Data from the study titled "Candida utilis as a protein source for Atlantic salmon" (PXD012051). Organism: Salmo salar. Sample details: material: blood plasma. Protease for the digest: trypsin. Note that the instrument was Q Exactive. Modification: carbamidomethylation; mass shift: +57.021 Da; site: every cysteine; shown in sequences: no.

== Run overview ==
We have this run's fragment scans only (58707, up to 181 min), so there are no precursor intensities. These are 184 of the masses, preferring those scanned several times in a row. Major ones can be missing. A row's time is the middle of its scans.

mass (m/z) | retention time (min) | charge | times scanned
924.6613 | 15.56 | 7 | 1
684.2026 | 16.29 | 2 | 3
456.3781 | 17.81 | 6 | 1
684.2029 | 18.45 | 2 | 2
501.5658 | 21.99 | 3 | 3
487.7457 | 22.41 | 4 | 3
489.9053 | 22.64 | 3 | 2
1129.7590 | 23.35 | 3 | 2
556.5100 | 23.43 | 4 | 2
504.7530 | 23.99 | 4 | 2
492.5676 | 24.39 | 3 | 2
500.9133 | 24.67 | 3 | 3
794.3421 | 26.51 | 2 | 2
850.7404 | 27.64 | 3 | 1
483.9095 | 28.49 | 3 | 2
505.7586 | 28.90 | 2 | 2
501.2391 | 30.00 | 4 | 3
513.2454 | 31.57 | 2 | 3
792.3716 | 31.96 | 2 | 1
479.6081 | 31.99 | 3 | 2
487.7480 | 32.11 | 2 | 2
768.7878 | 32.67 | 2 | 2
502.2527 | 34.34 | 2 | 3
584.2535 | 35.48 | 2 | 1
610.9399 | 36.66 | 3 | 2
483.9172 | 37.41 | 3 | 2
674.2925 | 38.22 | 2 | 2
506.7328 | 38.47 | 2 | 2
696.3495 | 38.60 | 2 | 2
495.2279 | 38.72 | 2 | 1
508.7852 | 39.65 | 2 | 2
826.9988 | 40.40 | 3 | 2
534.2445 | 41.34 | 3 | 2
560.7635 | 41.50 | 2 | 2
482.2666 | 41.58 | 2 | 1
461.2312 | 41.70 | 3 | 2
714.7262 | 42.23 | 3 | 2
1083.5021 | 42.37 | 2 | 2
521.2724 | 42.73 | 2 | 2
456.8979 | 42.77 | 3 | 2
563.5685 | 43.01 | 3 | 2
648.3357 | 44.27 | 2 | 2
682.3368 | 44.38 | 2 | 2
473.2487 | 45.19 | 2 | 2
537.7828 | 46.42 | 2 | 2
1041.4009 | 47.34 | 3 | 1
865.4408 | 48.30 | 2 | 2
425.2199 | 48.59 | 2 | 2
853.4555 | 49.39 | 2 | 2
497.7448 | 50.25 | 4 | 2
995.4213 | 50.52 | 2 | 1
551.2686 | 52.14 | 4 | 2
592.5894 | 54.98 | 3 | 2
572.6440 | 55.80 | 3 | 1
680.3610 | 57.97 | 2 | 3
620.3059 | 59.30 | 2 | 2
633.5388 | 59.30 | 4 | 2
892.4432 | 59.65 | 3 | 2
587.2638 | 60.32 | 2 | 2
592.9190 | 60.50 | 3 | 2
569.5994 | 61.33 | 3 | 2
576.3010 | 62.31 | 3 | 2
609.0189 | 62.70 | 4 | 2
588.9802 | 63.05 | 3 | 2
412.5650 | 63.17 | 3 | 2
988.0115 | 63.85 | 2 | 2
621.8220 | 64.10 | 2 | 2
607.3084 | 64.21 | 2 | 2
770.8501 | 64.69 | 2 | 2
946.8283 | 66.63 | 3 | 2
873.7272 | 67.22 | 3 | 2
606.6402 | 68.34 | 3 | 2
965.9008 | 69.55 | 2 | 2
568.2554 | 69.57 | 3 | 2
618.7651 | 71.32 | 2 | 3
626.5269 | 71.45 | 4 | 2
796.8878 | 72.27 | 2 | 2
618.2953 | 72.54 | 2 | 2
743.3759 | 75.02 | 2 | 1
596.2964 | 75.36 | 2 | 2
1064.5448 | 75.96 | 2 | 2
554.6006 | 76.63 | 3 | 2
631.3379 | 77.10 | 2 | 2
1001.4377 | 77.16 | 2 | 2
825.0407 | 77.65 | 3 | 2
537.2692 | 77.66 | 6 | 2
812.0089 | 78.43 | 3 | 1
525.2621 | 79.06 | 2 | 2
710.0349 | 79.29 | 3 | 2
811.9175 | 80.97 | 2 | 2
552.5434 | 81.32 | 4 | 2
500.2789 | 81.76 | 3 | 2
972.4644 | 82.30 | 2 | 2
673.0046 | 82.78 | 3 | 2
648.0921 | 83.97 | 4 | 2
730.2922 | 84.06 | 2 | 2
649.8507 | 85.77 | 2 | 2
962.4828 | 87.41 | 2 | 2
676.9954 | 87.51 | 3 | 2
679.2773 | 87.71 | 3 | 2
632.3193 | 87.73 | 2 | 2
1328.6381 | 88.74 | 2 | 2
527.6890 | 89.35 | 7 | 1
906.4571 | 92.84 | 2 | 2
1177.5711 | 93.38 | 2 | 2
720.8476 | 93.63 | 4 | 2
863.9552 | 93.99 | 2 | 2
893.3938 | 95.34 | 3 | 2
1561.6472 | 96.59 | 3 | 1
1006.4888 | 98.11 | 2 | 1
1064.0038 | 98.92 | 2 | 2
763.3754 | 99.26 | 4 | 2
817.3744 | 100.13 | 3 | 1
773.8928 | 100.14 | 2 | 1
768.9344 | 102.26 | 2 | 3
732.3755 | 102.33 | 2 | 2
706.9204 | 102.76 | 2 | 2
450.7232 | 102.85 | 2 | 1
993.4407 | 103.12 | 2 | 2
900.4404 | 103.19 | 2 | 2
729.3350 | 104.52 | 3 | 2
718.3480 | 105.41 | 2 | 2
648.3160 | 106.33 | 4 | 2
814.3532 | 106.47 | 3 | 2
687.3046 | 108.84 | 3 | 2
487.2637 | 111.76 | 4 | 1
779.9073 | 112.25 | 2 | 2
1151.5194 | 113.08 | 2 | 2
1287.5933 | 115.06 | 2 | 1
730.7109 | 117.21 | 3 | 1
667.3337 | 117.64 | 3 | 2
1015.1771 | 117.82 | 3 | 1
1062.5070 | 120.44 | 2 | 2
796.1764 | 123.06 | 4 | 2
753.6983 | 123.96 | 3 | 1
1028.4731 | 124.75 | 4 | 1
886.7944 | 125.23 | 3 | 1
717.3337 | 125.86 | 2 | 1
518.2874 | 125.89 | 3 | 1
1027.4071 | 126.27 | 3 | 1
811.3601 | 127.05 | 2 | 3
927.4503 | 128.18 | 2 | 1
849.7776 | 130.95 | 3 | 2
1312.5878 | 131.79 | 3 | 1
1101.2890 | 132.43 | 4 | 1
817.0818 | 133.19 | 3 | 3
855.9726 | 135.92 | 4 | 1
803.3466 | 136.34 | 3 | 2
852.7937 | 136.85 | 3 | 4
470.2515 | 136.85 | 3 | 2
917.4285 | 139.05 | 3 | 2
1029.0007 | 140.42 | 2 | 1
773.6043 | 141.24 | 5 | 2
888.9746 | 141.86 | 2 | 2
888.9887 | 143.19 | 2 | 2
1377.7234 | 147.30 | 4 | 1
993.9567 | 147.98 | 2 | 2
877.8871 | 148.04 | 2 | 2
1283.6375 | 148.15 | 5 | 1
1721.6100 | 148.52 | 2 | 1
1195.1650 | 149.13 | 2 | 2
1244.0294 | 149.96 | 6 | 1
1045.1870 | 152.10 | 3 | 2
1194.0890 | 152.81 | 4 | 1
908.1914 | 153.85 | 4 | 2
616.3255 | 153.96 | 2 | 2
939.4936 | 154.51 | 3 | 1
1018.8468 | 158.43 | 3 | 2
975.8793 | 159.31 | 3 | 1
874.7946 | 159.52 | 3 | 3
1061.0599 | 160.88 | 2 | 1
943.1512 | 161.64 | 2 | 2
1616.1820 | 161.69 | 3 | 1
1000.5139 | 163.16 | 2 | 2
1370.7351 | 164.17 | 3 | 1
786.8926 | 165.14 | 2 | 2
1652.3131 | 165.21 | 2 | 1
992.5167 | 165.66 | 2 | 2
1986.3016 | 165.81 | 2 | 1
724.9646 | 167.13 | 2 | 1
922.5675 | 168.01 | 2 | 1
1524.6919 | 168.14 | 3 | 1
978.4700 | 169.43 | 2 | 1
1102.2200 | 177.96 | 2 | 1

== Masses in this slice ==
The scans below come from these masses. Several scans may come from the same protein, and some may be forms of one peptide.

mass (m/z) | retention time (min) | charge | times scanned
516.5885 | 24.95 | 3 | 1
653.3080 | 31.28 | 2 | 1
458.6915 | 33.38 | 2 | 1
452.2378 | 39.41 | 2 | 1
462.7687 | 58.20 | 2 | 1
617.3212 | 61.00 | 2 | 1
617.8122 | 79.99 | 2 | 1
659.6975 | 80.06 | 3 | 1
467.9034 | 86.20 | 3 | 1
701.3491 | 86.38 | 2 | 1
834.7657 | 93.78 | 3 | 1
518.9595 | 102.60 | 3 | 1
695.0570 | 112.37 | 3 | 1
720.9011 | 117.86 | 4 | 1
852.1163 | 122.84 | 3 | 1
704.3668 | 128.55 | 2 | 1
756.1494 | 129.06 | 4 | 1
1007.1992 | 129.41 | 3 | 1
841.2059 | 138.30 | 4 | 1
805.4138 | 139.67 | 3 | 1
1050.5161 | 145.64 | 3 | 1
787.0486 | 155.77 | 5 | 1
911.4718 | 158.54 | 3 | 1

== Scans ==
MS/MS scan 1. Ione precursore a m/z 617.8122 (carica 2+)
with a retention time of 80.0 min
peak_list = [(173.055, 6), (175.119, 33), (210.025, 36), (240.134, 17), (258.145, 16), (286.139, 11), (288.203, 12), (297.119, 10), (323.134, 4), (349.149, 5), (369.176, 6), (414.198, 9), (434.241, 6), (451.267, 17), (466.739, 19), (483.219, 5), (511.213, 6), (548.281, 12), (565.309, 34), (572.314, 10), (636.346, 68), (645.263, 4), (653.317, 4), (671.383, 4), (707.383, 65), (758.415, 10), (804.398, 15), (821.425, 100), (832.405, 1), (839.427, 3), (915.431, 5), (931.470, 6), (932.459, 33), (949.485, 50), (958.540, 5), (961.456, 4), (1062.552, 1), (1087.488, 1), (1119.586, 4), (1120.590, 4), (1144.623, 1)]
Annotated peaks: 175.119 y1 +R | 288.203 y2 +L | 451.267 y3 +Y | 565.309 y4 +N | 636.346 y5 +A | 707.383 y6 +A | 821.425 y7 +N | 949.485 y8 +Q | 1119.586 y10 +GI | 173.055 b2 +N[+0.9840]G | 286.139 b3 +I | 414.198 b4 +Q | 434.241 y3-NH3 | 548.281 y4-NH3 | 804.398 y7-NH3 | 932.459 y8-NH3 | 511.213 b5-NH3 | 258.145 a3 | 349.149 ANY internal | 1120.590 y10 iso1
ID: N[+0.9840]GIQNAANYLR
Certainty: almost certain
From: Venom factor isoform X1 (LOC106592053, A0ABM3DZ83)

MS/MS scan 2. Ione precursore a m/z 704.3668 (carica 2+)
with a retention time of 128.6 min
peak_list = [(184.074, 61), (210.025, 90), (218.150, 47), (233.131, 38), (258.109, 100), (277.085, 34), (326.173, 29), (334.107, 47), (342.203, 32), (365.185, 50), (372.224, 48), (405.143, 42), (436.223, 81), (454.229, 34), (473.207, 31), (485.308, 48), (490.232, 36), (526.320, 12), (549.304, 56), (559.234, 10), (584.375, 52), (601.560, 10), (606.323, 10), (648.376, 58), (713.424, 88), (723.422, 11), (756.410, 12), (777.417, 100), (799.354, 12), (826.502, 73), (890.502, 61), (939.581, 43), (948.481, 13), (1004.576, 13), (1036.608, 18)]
Annotated peaks: 218.150 y2 +AK | 365.185 y3 +M[+15.9949] | 436.223 y4 +A | 549.304 y5 +L | 648.376 y6 +V | 777.417 y7 +E | 890.502 y8 +L | 258.109 b3 +AGE | 405.143 b4 +M[+15.9949] | 372.224 y4-CH4SO | 485.308 y5-CH4SO | 584.375 y6-CH4SO | 713.424 y7-CH4SO | 826.502 y8-CH4SO | 939.581 y9-CH4SO | 454.229 b5-CH4SO | 334.107 GEM[+15.9949] internal | 342.203 LEV internal
ID: AGEM[+15.9949]LLEVLAM[+15.9949]AK
Certainty: almost certain
From: Venom factor isoform X1 (LOC106592053, A0ABM3DZ83)

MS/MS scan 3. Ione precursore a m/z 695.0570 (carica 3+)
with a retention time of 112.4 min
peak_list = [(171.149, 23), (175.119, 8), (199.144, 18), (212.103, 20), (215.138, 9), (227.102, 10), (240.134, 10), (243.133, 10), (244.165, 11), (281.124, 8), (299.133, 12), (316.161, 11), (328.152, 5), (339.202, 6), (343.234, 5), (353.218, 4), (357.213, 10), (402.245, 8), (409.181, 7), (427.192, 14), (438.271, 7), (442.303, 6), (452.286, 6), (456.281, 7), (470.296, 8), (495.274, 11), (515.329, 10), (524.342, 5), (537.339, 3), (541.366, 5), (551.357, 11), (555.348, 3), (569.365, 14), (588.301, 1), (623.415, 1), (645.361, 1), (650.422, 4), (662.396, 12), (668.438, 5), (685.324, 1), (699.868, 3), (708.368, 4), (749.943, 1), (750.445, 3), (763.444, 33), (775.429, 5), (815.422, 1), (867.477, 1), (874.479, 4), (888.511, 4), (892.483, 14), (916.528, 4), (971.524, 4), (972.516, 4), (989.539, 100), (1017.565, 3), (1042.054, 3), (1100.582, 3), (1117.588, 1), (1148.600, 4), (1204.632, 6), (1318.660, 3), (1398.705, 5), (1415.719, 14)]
Annotated peaks: 175.119 y1 +R | 402.245 y3 +NI | 515.329 y4 +I | 662.396 y5 +F | 763.444 y6 +T | 892.483 y7 +E | 989.539 y8 +P | 495.274 y8++ | 1117.588 y9 +Q | 1204.632 y10 +S | 1415.719 y12 +PN | 708.368 y12++ | 199.144 b2 +VV | 456.281 b5 +LGS | 569.365 b6 +L | 668.438 b7 +V | 874.479 y7-H2O | 971.524 y8-H2O | 972.516 y8-NH3 | 1398.705 y12-NH3 | 438.271 b5-H2O | 551.357 b6-H2O | 650.422 b7-H2O | 171.149 a2 | 541.366 a6 | 212.103 PN internal | 227.102 PE internal | 281.124 PNS-H2O internal | 299.133 PNS internal | 328.152 PET internal | 357.213 VLGS internal | 427.192 PNSQ internal | 588.301 PETFI internal
ID: VVLGSLVPNSQPETFINIR
Certainty: almost certain
From: Venom factor isoform X1 (LOC106592053, A0ABM3DZ83)

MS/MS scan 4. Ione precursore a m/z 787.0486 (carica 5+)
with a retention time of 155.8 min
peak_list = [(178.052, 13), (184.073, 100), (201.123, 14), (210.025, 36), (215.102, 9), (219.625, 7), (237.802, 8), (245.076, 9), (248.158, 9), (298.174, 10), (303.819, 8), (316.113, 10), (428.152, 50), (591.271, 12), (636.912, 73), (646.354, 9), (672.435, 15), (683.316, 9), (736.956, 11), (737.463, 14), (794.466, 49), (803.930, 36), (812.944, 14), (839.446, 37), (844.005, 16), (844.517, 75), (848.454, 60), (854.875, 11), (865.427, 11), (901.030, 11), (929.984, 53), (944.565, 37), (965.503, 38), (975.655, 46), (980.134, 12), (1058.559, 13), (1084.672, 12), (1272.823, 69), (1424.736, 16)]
Annotated peaks: 975.655 y8 | 1272.823 y11 +PSL | 636.912 y11++ | 672.435 y12++ +A | 736.956 y13++ +E | 794.466 y14++ +D | 844.005 y15++ +V | 1424.736 b13 | 812.944 b15++ +IS | 848.454 b16++ +A | 929.984 b17++ +Y | 965.503 b18++ +A | 591.271 b6-H2O | 803.930 b15-H2O++ | 839.446 b16-H2O++ | 201.123 SL internal | 215.102 VD internal | 245.076 DE internal | 298.174 PSL internal | 316.113 DEA internal | 737.463 y13++ iso1
ID: SAYSSLKRPYSLAISAYALSLVDEAPSLFLKTLLLK isolated at M+2
Certainty: highly likely
From: Venom factor isoform X1 (LOC106592053, A0ABM3DZ83)

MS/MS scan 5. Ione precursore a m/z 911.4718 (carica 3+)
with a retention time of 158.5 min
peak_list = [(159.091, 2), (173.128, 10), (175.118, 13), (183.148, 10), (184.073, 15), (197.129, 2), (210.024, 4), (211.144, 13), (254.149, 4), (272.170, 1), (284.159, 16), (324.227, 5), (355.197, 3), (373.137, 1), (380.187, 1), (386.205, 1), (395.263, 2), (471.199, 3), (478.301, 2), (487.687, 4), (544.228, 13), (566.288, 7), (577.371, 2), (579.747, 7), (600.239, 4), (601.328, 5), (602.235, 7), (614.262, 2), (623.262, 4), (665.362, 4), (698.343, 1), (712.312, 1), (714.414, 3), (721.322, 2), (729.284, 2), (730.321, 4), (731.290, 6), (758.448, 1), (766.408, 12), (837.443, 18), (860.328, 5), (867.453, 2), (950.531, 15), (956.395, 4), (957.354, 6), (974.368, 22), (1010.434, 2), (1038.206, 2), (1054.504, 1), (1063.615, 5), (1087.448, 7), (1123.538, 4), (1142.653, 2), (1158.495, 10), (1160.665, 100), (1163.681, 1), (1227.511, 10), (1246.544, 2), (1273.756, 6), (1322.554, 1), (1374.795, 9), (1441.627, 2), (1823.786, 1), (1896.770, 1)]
Annotated peaks: 175.118 y1 +R | 566.288 y4 +YLD | 665.362 y5 +V | 766.408 y6 +T | 837.443 y7 +A | 950.531 y8 +I | 1063.615 y9 +L | 1160.665 y10 +P | 1273.756 y11 +L | 1374.795 y12 +T | 602.235 b6 | 731.290 b7 +E | 860.328 b8 +Q[+0.9840] | 974.368 b9 +N | 1087.448 b10 +L | 1158.495 b11 +A | 386.205 y3-NH3 | 1142.653 y10-H2O | 957.354 b9-NH3 | 1227.511 b12-H2O | 1441.627 b14-H2O | 183.148 LP-CO internal | 211.144 LP internal | 324.227 LPL internal | 373.137 EQ[+0.9840]N internal | 395.263 PLIA internal | 471.199 PGGCV internal | 600.239 PGGCVE internal
ID: MPGGCVEQ[+0.9840]NLASITLPLIATVYLDR
Certainty: more likely than not
Lower-ranked matches: MPGGCVEQN[+0.9840]LASITLPLIATVYLDR - less likely
Localization is not certain.
From: Venom factor isoform X1 (LOC106592053, A0ABM3DZ83)

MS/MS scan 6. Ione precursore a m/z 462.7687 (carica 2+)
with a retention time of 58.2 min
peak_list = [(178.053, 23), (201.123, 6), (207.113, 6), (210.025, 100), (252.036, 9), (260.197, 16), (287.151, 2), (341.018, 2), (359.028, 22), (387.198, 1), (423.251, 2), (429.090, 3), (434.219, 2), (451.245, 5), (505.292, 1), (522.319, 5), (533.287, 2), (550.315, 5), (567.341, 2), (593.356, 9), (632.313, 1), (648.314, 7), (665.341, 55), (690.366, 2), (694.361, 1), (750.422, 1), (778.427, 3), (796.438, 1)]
Annotated peaks: 260.197 y2 +LK | 451.245 b3 +RFF | 550.315 b4 +V | 665.341 b5 +D | 778.427 b6 +L | 750.422 y6-H2O | 287.151 b2-NH3 | 434.219 b3-NH3 | 533.287 b4-NH3 | 648.314 b5-NH3 | 423.251 a3 | 522.319 a4
ID: RFFVDLK
Certainty: highly likely
From: Venom factor isoform X1 (LOC106592053, A0ABM3DZ83)

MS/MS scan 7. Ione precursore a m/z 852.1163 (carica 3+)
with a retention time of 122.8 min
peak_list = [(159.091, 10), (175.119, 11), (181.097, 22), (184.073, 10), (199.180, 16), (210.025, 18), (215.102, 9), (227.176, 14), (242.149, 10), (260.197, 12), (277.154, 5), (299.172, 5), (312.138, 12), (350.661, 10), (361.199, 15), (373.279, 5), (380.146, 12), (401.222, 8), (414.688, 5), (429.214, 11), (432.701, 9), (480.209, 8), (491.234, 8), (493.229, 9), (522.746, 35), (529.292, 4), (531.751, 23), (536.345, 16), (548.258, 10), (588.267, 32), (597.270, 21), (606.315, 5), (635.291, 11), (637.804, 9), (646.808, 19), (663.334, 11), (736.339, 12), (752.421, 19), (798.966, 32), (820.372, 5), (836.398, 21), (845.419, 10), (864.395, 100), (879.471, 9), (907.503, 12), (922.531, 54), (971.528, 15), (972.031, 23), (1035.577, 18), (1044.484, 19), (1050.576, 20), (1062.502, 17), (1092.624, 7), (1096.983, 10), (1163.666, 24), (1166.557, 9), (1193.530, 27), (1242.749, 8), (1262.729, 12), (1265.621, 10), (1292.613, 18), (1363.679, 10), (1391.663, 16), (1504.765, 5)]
Annotated peaks: 260.197 y2 +IK | 373.279 y3 +L | 536.345 y4 +Y | 752.421 y6 +SE | 922.531 y8 +GL | 1050.576 y9 +Q | 1163.666 y10 +L | 1262.729 y11 +V | 491.234 b5 | 548.258 b6 +G | 635.291 b7 +S | 736.339 b8 +T | 864.395 b9 +Q | 432.701 b9++ | 1062.502 b11 +PT | 531.751 b11++ | 1193.530 b12 +M | 597.270 b12++ | 1292.613 b13 +V | 646.808 b13++ | 1391.663 b14 +V | 1504.765 b15 +L | 845.419 b17++ +QG | 1044.484 b11-H2O | 522.746 b11-H2O++ | 588.267 b12-H2O++ | 637.804 b13-H2O++ | 836.398 a9 | 1363.679 a14 | 199.180 LI-CO internal | 227.176 LI internal | 242.149 LQ internal | 277.154 YL internal | 299.172 LQG internal | 380.146 SEY internal | 429.214 PTMV internal | 493.229 LSEY internal
ID: RGGGYGSTQPTMVVLQGLSEYLIK
Certainty: almost certain
From: Venom factor isoform X1 (LOC106592053, A0ABM3DZ83)

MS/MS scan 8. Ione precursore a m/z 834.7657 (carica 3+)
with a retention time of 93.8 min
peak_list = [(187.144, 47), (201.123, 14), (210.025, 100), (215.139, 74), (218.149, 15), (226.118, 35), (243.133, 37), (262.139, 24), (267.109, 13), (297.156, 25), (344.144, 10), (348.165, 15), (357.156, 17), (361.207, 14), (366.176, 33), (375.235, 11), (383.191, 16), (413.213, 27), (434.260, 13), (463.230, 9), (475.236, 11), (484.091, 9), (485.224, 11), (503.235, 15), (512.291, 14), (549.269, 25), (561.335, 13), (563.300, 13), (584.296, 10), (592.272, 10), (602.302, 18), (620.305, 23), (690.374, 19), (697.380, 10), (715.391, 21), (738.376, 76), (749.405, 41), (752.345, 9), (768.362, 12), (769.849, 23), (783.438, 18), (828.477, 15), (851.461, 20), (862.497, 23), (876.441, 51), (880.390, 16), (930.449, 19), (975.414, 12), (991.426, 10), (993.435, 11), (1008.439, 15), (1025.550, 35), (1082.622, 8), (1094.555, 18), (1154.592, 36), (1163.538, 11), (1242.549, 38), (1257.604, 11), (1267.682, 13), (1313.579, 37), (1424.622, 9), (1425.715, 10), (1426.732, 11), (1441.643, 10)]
Annotated peaks: 413.213 y3 +HEK | 512.291 y4 +V | 738.376 y6 +PE | 851.461 y7 +L | 1094.555 y9 +NE | 1257.604 y10 +Y | 783.438 b8 | 1082.622 b11 +VVT | 620.305 y10-H2O++ | 226.118 b3-NH3
ID: GKGQGILEVVTYYNELPEVHEK
Certainty: highly likely
From: Venom factor isoform X1 (LOC106592053, A0ABM3DZ83)
Likely also present: MPQASFQEMAGMVDK (2+), giving 262.139 y2 | 357.156 b3 | 361.207 y3 | 549.269 y5 | 880.390 y8 | 1242.549 y11 | 1313.579 y12 | 1441.643 y13

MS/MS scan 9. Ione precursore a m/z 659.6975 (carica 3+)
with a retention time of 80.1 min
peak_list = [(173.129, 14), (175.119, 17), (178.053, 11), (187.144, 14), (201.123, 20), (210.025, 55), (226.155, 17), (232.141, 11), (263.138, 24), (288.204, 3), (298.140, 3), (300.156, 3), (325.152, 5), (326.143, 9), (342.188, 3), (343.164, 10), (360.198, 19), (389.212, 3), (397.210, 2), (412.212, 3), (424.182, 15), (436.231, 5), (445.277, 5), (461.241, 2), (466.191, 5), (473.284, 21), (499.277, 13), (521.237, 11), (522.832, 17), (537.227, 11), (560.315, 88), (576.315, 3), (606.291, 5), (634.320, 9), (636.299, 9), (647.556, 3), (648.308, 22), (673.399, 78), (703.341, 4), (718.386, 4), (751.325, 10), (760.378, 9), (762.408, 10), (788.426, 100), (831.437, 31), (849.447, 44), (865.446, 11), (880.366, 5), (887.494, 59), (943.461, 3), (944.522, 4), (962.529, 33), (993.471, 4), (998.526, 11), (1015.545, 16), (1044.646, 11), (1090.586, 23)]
Annotated peaks: 175.119 y1 +R | 232.141 y2 +G | 360.198 y3 +Q | 473.284 y4 +I | 560.315 y5 +S | 673.399 y6 +L | 788.426 y7 +D | 887.494 y8 +V | 1015.545 y9 +Q | 226.155 b2 +KP | 762.408 b7 | 849.447 b8 +S | 962.529 b9 +L | 1090.586 b10 +Q | 342.188 y3-H2O | 998.526 y9-NH3 | 499.277 y9-H2O++ | 831.437 b8-H2O | 944.522 b9-H2O | 173.129 LS-CO internal | 201.123 LS internal | 424.182 PPND internal | 521.237 PPPND internal | 634.320 PPPNDL internal
ID: KPPPNDLSLQVDLSIQGR
Certainty: almost certain
From: Venom factor isoform X1 (LOC106592053, A0ABM3DZ83)

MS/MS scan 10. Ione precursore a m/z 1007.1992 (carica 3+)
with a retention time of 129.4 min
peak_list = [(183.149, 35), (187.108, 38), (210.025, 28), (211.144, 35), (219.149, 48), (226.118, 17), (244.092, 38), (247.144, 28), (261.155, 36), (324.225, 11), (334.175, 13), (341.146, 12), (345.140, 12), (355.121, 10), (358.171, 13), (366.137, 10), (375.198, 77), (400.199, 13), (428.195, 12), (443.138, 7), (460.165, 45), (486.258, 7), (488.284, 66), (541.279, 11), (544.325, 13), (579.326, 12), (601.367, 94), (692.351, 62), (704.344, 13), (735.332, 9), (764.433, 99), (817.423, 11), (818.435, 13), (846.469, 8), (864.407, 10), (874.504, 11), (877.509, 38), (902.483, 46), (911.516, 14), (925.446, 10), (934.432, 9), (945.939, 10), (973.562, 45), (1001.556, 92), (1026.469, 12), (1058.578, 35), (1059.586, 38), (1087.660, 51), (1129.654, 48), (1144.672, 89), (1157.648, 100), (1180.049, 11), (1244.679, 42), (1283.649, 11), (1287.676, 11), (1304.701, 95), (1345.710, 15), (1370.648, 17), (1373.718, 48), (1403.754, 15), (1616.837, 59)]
Annotated peaks: 261.155 y2 +NK | 375.198 y3 +N | 488.284 y4 +L | 601.367 y5 +L | 764.433 y6 +Y | 877.509 y7 +L | 1087.660 y9 +PL | 544.325 y9++ | 1144.672 y10 +G | 1304.701 y11 +C | 1403.754 y12 +V | 247.144 b2 +VF | 334.175 b3 +S | 692.351 b6 +MAR | 902.483 b8 +PL | 1001.556 b9 +V | 1058.578 b10 +G | 1157.648 b11 +V | 579.326 b11++ | 1244.679 b12 +S | 1373.718 b13 +E | 358.171 y3-NH3 | 973.562 y8-NH3 | 1287.676 y11-NH3 | 219.149 a2 | 1129.654 a11 | 183.149 PL-CO internal | 187.108 VS internal | 211.144 PL internal | 244.092 QD internal | 324.225 PLL internal | 345.140 SEQ internal | 428.195 CGPL internal | 460.165 SEQD internal | 1059.586 b10 iso1
ID: VFSMARPLVGVSEQDVCGPLLYLLNNK
Certainty: almost certain
From: Venom factor isoform X1 (LOC106592053, A0ABM3DZ83)

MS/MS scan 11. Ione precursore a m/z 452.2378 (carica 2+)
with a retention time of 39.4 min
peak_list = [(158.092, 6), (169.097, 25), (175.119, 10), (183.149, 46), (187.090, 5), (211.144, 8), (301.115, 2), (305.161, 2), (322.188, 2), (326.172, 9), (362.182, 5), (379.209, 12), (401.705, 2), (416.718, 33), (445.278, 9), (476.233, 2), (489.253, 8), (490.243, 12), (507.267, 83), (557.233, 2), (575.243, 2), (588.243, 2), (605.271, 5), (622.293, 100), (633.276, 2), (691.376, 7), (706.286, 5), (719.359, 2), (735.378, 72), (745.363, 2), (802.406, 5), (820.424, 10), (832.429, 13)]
Annotated peaks: 175.119 y1 +R | 322.188 y2 +F | 379.209 y3 +G | 507.267 y4 +Q | 622.293 y5 +D | 735.378 y6 +I | 832.429 y7 +P | 416.718 y7++ | 169.097 b2 +AP | 158.092 y1-NH3 | 305.161 y2-NH3 | 362.182 y3-NH3 | 489.253 y4-H2O | 490.243 y4-NH3 | 605.271 y5-NH3 | 183.149 PI-CO internal | 211.144 PI internal | 301.115 DQG internal | 326.172 PID internal
ID: APIDQGFR
Certainty: almost certain
From: Venom factor isoform X1 (LOC106592053, A0ABM3DZ83)

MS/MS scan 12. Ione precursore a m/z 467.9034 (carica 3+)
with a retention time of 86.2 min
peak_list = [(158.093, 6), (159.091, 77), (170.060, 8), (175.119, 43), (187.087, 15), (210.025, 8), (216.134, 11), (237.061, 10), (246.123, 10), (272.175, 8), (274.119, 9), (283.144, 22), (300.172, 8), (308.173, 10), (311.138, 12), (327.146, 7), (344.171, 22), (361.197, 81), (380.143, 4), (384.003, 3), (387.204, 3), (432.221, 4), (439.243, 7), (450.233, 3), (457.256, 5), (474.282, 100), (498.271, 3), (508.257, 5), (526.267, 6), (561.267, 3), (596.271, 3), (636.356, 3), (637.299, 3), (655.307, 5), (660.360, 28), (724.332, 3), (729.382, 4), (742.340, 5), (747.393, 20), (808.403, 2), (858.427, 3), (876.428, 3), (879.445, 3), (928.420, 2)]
Annotated peaks: 175.119 y1 +R | 361.197 y2 +W | 474.282 y3 +L | 660.360 y4 +W | 747.393 y5 +S | 876.428 y6 +E | 216.134 b2 +SK | 526.267 b4 +FY | 655.307 b5 +E | 742.340 b6 +S | 928.420 b7 +W | 158.093 y1-NH3 | 344.171 y2-NH3 | 457.256 y3-NH3 | 729.382 y5-H2O | 858.427 y6-H2O | 508.257 b4-H2O | 637.299 b5-H2O | 724.332 b6-H2O | 498.271 a4 | 246.123 SW-CO internal | 272.175 WL-CO internal | 274.119 SW internal | 283.144 FY-CO internal | 300.172 WL internal | 311.138 FY internal | 380.143 YES internal | 387.204 SWL internal | 159.091 imm(W)
ID: SKFYESWLWR
Certainty: almost certain
From: Venom factor isoform X1 (LOC106592053, A0ABM3DZ83)

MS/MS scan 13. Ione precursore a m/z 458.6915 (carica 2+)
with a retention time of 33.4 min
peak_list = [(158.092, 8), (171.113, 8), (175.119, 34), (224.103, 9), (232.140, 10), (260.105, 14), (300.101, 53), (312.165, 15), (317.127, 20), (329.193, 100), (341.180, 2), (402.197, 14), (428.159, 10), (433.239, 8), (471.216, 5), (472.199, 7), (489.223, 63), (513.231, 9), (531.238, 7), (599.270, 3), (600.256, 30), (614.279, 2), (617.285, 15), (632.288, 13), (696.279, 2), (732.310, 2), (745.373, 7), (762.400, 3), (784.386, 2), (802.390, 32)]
Annotated peaks: 175.119 y1 +R | 232.140 y2 +G | 329.193 y3 +P | 489.223 y4 +C | 617.285 y5 +Q | 300.101 b3 +[-17.0265]-QGM | 428.159 b4 +Q | 158.092 y1-NH3 | 312.165 y3-NH3 | 472.199 y4-NH3 | 600.256 y5-NH3 | 260.105 MQ internal | 317.127 GMQ internal
ID: [-17.0265]-QGMQCPGR
Certainty: almost certain
From: Venom factor isoform X1 (LOC106592053, A0ABM3DZ83)

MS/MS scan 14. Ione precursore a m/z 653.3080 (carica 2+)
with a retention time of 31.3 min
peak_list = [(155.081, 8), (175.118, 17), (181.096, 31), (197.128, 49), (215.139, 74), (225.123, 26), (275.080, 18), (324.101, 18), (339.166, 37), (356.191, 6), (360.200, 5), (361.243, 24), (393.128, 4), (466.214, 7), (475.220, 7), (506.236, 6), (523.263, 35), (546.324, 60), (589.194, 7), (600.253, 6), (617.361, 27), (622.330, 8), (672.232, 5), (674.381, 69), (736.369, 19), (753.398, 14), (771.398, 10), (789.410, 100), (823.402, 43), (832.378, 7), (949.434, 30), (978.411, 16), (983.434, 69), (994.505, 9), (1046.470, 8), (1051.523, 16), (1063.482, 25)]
Annotated peaks: 361.243 y3 +TIK | 546.324 y5 +GQ | 617.361 y6 +A | 674.381 y7 +G | 789.410 y8 +N[+0.9840] | 949.434 y9 +C | 475.220 y9++ | 1063.482 y10 +N | 771.398 y8-H2O | 466.214 y9-H2O++ | 225.123 b2-H2O | 339.166 b3-H2O | 672.232 b6-NH3 | 215.139 a2 | 275.080 NC internal
ID: ELNCN[+0.9840]GAGQTIK
Certainty: almost certain
From: Venom factor isoform X1 (LOC106592053, A0ABM3DZ83)

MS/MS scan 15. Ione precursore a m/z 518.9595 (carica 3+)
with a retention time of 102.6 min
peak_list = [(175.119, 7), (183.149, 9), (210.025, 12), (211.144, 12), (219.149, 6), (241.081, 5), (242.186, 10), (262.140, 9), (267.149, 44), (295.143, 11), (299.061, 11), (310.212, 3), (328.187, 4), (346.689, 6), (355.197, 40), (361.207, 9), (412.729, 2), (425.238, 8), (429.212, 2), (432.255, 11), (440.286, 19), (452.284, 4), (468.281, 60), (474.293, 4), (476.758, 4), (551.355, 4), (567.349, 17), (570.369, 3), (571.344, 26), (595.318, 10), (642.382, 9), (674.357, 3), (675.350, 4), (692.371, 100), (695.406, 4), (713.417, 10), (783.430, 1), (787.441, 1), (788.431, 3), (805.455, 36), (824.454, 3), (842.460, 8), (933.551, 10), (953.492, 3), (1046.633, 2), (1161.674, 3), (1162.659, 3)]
Annotated peaks: 175.119 y1 +R | 432.255 y4 +SVA | 595.318 y5 +Y | 692.371 y6 +P | 346.689 y6++ | 805.455 y7 +L | 933.551 y8 +K | 1046.633 y9 +L | 295.143 b2 +FF | 674.357 y6-H2O | 675.350 y6-NH3 | 787.441 y7-H2O | 788.431 y7-NH3 | 267.149 a2 | 183.149 LP-CO internal | 211.144 LP internal | 242.186 LK internal | 328.187 VDL internal
ID: FFVDLKLPYSVAR
Certainty: almost certain
From: Venom factor isoform X1 (LOC106592053, A0ABM3DZ83)

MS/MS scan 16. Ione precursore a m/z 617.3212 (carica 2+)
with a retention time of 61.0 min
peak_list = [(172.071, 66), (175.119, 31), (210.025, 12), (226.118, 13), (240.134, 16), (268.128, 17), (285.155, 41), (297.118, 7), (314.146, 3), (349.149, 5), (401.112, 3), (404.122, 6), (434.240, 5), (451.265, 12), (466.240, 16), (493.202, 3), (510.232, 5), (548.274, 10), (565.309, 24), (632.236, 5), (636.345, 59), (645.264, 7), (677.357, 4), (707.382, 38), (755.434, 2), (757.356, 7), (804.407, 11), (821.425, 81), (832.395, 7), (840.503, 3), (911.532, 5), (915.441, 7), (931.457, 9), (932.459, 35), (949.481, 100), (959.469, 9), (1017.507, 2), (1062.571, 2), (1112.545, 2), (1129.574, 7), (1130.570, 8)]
Relative to scan 1, the neutral mass is about 0.98 Da lighter. Recurring here: that scan's y1, y3, y4, y5, y6, y7 and y8. Shifted by that mass: scan 1's b2 to 172.071, b3 to 285.155.
Annotated peaks: 175.119 y1 +R | 451.265 y3 +YL | 565.309 y4 +N | 636.345 y5 +A | 707.382 y6 +A | 821.425 y7 +N | 949.481 y8 +Q | 1062.571 y9 +I | 172.071 b2 +NG | 285.155 b3 +I | 434.240 y3-NH3 | 932.459 y8-NH3 | 268.128 b3-NH3 | 510.232 b5-NH3 | 314.146 QNA internal | 349.149 ANY internal
ID: NGIQNAANYLR
Certainty: almost certain
From: Venom factor isoform X1 (LOC106592053, A0ABM3DZ83)

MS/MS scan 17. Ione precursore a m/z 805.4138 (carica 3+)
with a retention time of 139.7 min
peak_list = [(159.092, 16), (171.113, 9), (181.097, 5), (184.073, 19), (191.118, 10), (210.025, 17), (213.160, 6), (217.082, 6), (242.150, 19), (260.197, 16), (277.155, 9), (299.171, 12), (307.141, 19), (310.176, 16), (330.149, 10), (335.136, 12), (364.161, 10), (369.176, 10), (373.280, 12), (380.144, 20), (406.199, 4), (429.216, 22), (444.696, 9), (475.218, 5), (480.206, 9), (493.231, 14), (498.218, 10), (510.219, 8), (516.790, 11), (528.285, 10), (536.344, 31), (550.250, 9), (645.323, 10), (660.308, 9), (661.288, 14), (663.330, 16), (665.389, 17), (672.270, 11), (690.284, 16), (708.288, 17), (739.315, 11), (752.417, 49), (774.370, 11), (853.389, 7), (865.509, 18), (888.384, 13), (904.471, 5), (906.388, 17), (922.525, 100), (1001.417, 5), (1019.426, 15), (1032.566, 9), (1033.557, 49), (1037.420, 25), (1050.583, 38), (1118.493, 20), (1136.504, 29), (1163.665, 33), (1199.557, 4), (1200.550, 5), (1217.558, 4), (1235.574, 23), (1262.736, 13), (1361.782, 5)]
Relative to scan 7, the neutral mass is about 140.11 Da lighter. Shared peaks include that scan's y2, y3, y4, y6, y8, y9, y10 and y11.
Annotated peaks: 260.197 y2 +IK | 373.280 y3 +L | 536.344 y4 +Y | 665.389 y5 +E | 752.417 y6 +S | 865.509 y7 +L | 922.525 y8 +G | 1050.583 y9 +Q | 1163.665 y10 +L | 1262.736 y11 +V | 335.136 b4 | 708.288 b8 | 906.388 b10 +PT | 1032.566 y9-H2O | 1033.557 y9-NH3 | 516.790 y9-H2O++ | 690.284 b8-H2O | 888.384 b10-H2O | 307.141 a4 | 171.113 GL internal | 213.160 VL internal | 217.082 SE internal | 242.150 LQ internal | 277.155 YL internal | 299.171 LQG internal | 380.144 SEY internal | 406.199 EYL internal | 493.231 LSEY internal
ID: GGGYGSTQPTM[+15.9949]VVLQGLSEYLIK
Certainty: almost certain
From: Venom factor isoform X1 (LOC106592053, A0ABM3DZ83)

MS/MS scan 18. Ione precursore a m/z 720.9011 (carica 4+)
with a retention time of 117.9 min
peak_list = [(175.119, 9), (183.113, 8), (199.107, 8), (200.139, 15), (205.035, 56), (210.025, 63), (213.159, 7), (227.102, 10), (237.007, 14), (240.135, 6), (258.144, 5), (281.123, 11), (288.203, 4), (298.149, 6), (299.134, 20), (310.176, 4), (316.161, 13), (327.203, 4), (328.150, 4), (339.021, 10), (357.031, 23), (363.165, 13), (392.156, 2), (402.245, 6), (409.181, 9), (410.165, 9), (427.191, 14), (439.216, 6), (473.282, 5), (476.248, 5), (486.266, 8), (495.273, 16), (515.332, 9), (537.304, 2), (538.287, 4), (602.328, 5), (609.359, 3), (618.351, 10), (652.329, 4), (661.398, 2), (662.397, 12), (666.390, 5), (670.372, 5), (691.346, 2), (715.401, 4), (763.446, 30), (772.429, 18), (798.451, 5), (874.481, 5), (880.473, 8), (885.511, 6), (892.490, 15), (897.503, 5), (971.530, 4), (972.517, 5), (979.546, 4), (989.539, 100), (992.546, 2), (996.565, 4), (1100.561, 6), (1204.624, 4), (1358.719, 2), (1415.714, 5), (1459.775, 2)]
Relative to scan 3, the neutral mass is about 797.43 Da heavier. Recurring here: scan 3's y4, y5, y6, y7, y8, y8++, y10 and y12. Moved by the same mass: that scan's b2 to 996.565 (b9 here).
Annotated peaks: 175.119 y1 +R | 288.203 y2 +I | 402.245 y3 +N | 515.332 y4 +I | 662.397 y5 +F | 763.446 y6 +T | 892.490 y7 +E | 989.539 y8 +P | 495.273 y8++ | 1204.624 y10 +SQ | 1415.714 y12 +PN | 992.546 y18++ | 327.203 b3 +QVV | 897.503 b8 | 996.565 b9 +V | 874.481 y7-H2O | 971.530 y8-H2O | 972.517 y8-NH3 | 486.266 y8-H2O++ | 1100.561 y9-NH3 | 310.176 b3-NH3 | 439.216 b4-NH3 | 537.304 b5-H2O | 538.287 b5-NH3 | 652.329 b6-H2O | 880.473 b8-NH3 | 979.546 b9-NH3 | 618.351 b12-H2O++ | 200.139 a2 | 199.107 PE-CO internal | 213.159 VL internal | 227.102 PE internal | 240.135 LGS-H2O internal | 258.144 LGS internal | 281.123 PNS-H2O internal | 299.134 PNS internal | 328.150 PET internal | 427.191 PNSQ internal | 476.248 TFIN internal
ID: QVVEVDKVVLGSLVPNSQPETFINIR
Certainty: almost certain
From: Venom factor isoform X1 (LOC106592053, A0ABM3DZ83)

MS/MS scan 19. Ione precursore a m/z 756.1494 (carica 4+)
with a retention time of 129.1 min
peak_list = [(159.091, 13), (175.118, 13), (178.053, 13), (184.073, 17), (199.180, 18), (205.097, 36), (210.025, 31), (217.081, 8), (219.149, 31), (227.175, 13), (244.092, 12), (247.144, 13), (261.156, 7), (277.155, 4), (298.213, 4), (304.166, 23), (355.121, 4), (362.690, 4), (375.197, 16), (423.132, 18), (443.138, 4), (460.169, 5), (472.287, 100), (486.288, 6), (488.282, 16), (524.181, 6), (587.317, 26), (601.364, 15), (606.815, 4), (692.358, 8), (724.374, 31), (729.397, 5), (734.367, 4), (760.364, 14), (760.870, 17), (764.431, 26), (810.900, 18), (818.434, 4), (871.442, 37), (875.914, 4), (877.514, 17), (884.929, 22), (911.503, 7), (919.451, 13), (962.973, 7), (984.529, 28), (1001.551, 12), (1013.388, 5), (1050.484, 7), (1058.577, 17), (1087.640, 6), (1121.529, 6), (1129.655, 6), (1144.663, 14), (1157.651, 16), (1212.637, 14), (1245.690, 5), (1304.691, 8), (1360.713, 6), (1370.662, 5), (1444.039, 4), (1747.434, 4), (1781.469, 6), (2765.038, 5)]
Annotated peaks: 261.156 y2 +NK | 375.197 y3 +N | 488.282 y4 +L | 601.364 y5 +L | 764.431 y6 +Y | 877.514 y7 +L | 1087.640 y9 +PL | 1144.663 y10 +G | 1304.691 y11 +C | 247.144 b2 +VF | 692.358 b6 | 1001.551 b9 +PLV | 1058.577 b10 +G | 1157.651 b11 +V | 984.529 b9-NH3 | 219.149 a2 | 1129.655 a11 | 460.169 SEQD internal
ID: VFSMARPLVGVSEQDVCGPLLYLLNNK isolated at M+2
Certainty: highly likely
From: Venom factor isoform X1 (LOC106592053, A0ABM3DZ83)

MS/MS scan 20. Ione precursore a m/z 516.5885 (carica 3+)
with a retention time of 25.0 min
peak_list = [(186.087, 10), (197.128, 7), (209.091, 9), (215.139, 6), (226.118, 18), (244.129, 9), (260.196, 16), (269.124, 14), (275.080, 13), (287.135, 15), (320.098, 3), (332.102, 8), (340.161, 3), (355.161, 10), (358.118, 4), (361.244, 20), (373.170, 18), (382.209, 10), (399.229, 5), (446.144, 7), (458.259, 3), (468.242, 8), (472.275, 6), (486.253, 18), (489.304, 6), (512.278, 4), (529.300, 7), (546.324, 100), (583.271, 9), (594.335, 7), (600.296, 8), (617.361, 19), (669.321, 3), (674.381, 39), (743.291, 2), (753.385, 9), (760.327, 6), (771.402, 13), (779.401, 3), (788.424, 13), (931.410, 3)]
Compared with scan 14, this peptide measures about 242.14 Da heavier. The peaks in common include that scan's y3, y5, y6 and y7.
Annotated peaks: 260.196 y2 +IK | 361.244 y3 +T | 489.304 y4 +Q | 546.324 y5 +G | 617.361 y6 +A | 674.381 y7 +G | 788.424 y8 +N | 244.129 b2 +DK | 373.170 b3 +E | 486.253 b4 +L | 600.296 b5 +N | 760.327 b6 +C | 472.275 y4-NH3 | 529.300 y5-NH3 | 771.402 y8-NH3 | 226.118 b2-H2O | 355.161 b3-H2O | 468.242 b4-H2O | 583.271 b5-NH3 | 458.259 a4 | 186.087 GQ internal | 197.128 TI-H2O internal | 215.139 TI internal | 269.124 GQT-H2O internal | 275.080 NC internal | 287.135 GQT internal | 332.102 CNG internal | 446.144 NCNG internal
ID: DKELNCNGAGQTIK
Certainty: almost certain
From: Venom factor isoform X1 (LOC106592053, A0ABM3DZ83)

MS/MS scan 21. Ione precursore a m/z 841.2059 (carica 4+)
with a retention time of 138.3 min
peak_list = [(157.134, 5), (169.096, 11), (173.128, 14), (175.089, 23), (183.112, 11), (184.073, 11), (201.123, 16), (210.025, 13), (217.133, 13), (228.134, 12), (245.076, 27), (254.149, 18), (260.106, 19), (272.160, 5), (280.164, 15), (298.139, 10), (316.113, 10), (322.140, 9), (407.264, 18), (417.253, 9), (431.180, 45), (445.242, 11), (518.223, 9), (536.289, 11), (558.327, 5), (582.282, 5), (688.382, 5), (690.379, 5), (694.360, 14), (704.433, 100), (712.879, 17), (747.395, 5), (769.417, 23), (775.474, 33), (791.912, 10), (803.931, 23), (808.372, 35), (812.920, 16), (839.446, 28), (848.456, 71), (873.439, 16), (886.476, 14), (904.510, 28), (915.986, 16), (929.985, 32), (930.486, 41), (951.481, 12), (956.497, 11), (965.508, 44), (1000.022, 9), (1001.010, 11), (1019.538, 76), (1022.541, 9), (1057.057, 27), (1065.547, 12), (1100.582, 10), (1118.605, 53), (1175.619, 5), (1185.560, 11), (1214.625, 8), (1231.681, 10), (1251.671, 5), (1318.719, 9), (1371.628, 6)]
Annotated peaks: 407.264 y3 +FLK | 704.433 y6 +PSL | 775.474 y7 +A | 904.510 y8 +E | 1019.538 y9 +D | 1118.605 y10 +V | 1231.681 y11 +L | 1318.719 y12 +S | 322.140 b3 +SAY | 712.879 b13++ | 769.417 b14++ +I | 848.456 b16++ +SA | 929.985 b17++ +Y | 965.508 b18++ +A | 1100.582 y10-H2O | 803.931 b15-H2O++ | 839.446 b16-H2O++ | 956.497 b18-H2O++ | 1057.057 b20-NH3++ | 169.096 AP internal | 173.128 SL-CO internal | 183.112 SL-H2O internal | 201.123 SL internal | 245.076 DE internal | 254.149 SLA-H2O internal | 272.160 SLA internal | 298.139 EAP internal | 316.113 DEA internal | 445.242 PSLF internal | 558.327 PSLFL internal | 930.486 b17++ iso1
ID: SAYSSLKRPYSLAISAYALSLVDEAPSLFLK isolated at M+1
Certainty: highly likely
From: Venom factor isoform X1 (LOC106592053, A0ABM3DZ83)

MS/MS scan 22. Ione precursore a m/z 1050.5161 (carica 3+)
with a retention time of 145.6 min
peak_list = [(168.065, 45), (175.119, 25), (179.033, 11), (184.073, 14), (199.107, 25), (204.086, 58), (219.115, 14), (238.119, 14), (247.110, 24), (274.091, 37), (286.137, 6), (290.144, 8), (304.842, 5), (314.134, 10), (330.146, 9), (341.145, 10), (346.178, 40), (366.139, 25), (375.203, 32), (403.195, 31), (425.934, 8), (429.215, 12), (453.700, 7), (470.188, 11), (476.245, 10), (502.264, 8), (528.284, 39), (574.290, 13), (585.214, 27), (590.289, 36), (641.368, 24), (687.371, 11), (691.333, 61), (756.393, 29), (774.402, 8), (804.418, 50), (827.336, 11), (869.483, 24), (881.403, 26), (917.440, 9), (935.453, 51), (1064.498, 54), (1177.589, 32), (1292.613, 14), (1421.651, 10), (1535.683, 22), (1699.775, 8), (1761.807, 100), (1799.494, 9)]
Annotated peaks: 175.119 y1 +R | 290.144 y2 +D | 476.245 y4 +SV | 590.289 y5 +N | 691.333 y6 +T | 804.418 y7 +L | 935.453 y8 +M | 1064.498 y9 +E | 1177.589 y10 +L | 1292.613 y11 +D | 1421.651 y12 +E | 1535.683 y13 +N | 1761.807 y15 +PE | 881.403 y15++ | 247.110 b2 +M[+15.9949]V | 346.178 b3 +V | 574.290 b5 +LD | 687.371 b6 +I | 774.402 b7 +S | 917.440 y8-H2O | 756.393 b7-H2O | 869.483 b8-H2O | 219.115 a2 | 199.107 PT internal | 341.145 PEN internal | 403.195 PTGF internal | 470.188 PENE internal | 502.264 PTGFV internal | 585.214 PENED internal
ID: M[+15.9949]VVLDISLPTGFVPENEDLEMLTNSVDR
Certainty: almost certain
From: Venom factor isoform X1 (LOC106592053, A0ABM3DZ83)

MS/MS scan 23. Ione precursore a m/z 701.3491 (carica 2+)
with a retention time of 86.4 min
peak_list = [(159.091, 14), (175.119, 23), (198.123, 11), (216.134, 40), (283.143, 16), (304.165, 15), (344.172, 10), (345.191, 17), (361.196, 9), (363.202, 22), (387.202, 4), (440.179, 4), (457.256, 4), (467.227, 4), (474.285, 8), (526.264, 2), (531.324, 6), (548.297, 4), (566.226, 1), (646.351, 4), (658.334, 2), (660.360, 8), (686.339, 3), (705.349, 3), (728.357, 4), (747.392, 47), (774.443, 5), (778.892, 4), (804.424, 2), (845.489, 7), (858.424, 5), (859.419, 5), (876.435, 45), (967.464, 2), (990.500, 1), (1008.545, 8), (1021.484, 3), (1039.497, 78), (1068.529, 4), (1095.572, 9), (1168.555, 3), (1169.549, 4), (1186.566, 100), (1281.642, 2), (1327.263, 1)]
The same neutral mass as scan 12, in a different charge state and at about the same time. The peaks in common include scan 12's b2, b4, y1, y2, y3, y4, y5 and y6.
Annotated peaks: 175.119 y1 +R | 361.196 y2 +W | 474.285 y3 +L | 660.360 y4 +W | 747.392 y5 +S | 876.435 y6 +E | 1039.497 y7 +Y | 1186.566 y8 +F | 216.134 b2 +SK | 363.202 b3 +F | 526.264 b4 +Y | 344.172 y2-NH3 | 457.256 y3-NH3 | 858.424 y6-H2O | 1021.484 y7-H2O | 1168.555 y8-H2O | 1169.549 y8-NH3 | 198.123 b2-H2O | 345.191 b3-H2O | 387.202 SWL internal | 440.179 FYE internal | 566.226 YESW internal | 159.091 imm(W)
ID: SKFYESWLWR
Certainty: almost certain
From: Venom factor isoform X1 (LOC106592053, A0ABM3DZ83)
Likely also present: VQNDFSDEFYTSSWSYAKDEVKR (4+), giving 531.324 y4 | 646.351 y5 | 774.443 y6 | 1008.545 y8 | 1095.572 y9

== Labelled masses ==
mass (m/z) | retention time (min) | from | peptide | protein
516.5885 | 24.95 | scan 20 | DKELNCNGAGQTIK | Venom factor isoform X1 (A0ABM3DZ83)
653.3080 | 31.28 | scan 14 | ELNCN[+0.9840]GAGQTIK | Venom factor isoform X1 (A0ABM3DZ83)
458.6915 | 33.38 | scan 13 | [-17.0265]-QGMQCPGR | Venom factor isoform X1 (A0ABM3DZ83)
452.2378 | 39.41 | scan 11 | APIDQGFR | Venom factor isoform X1 (A0ABM3DZ83)
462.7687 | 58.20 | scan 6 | RFFVDLK | Venom factor isoform X1 (A0ABM3DZ83)
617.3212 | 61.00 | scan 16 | NGIQNAANYLR | Venom factor isoform X1 (A0ABM3DZ83)
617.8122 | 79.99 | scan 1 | N[+0.9840]GIQNAANYLR | Venom factor isoform X1 (A0ABM3DZ83)
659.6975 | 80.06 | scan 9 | KPPPNDLSLQVDLSIQGR | Venom factor isoform X1 (A0ABM3DZ83)
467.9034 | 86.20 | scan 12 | SKFYESWLWR | Venom factor isoform X1 (A0ABM3DZ83)
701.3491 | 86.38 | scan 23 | SKFYESWLWR | Venom factor isoform X1 (A0ABM3DZ83)
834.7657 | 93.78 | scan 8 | GKGQGILEVVTYYNELPEVHEK | Venom factor isoform X1 (A0ABM3DZ83)
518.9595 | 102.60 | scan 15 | FFVDLKLPYSVAR | Venom factor isoform X1 (A0ABM3DZ83)
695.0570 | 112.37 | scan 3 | VVLGSLVPNSQPETFINIR | Venom factor isoform X1 (A0ABM3DZ83)
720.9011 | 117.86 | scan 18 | QVVEVDKVVLGSLVPNSQPETFINIR | Venom factor isoform X1 (A0ABM3DZ83)
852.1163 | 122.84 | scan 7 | RGGGYGSTQPTMVVLQGLSEYLIK | Venom factor isoform X1 (A0ABM3DZ83)
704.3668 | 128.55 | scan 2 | AGEM[+15.9949]LLEVLAM[+15.9949]AK | Venom factor isoform X1 (A0ABM3DZ83)
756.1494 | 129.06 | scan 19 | VFSMARPLVGVSEQDVCGPLLYLLNNK isolated at M+2 | Venom factor isoform X1 (A0ABM3DZ83)
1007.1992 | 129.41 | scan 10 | VFSMARPLVGVSEQDVCGPLLYLLNNK | Venom factor isoform X1 (A0ABM3DZ83)
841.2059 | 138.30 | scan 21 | SAYSSLKRPYSLAISAYALSLVDEAPSLFLK isolated at M+1 | Venom factor isoform X1 (A0ABM3DZ83)
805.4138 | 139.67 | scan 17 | GGGYGSTQPTM[+15.9949]VVLQGLSEYLIK | Venom factor isoform X1 (A0ABM3DZ83)
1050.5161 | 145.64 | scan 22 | M[+15.9949]VVLDISLPTGFVPENEDLEMLTNSVDR | Venom factor isoform X1 (A0ABM3DZ83)
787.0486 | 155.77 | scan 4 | SAYSSLKRPYSLAISAYALSLVDEAPSLFLKTLLLK isolated at M+2 | Venom factor isoform X1 (A0ABM3DZ83)
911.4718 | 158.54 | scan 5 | MPGGCVEQ[+0.9840]NLASITLPLIATVYLDR (site uncertain) | Venom factor isoform X1 (A0ABM3DZ83)

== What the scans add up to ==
- Scans 1, 2, 3, 4, 5, 6, 7, 8, 9, 10, 11, 12, 13, 14, 15, 16, 17, 18, 19, 20, 21, 22 and 23: 20 peptides of Venom factor isoform X1 (LOC106592053, A0ABM3DZ83). These scans cover residues 695-702, 866-875, 932-945, 1007-1019, 1060-1085, 1108-1132, 1187-1213, 1258-1318, 1369-1410, 1430-1437, 1442-1463 and 1506-1533 of its 1774 residues.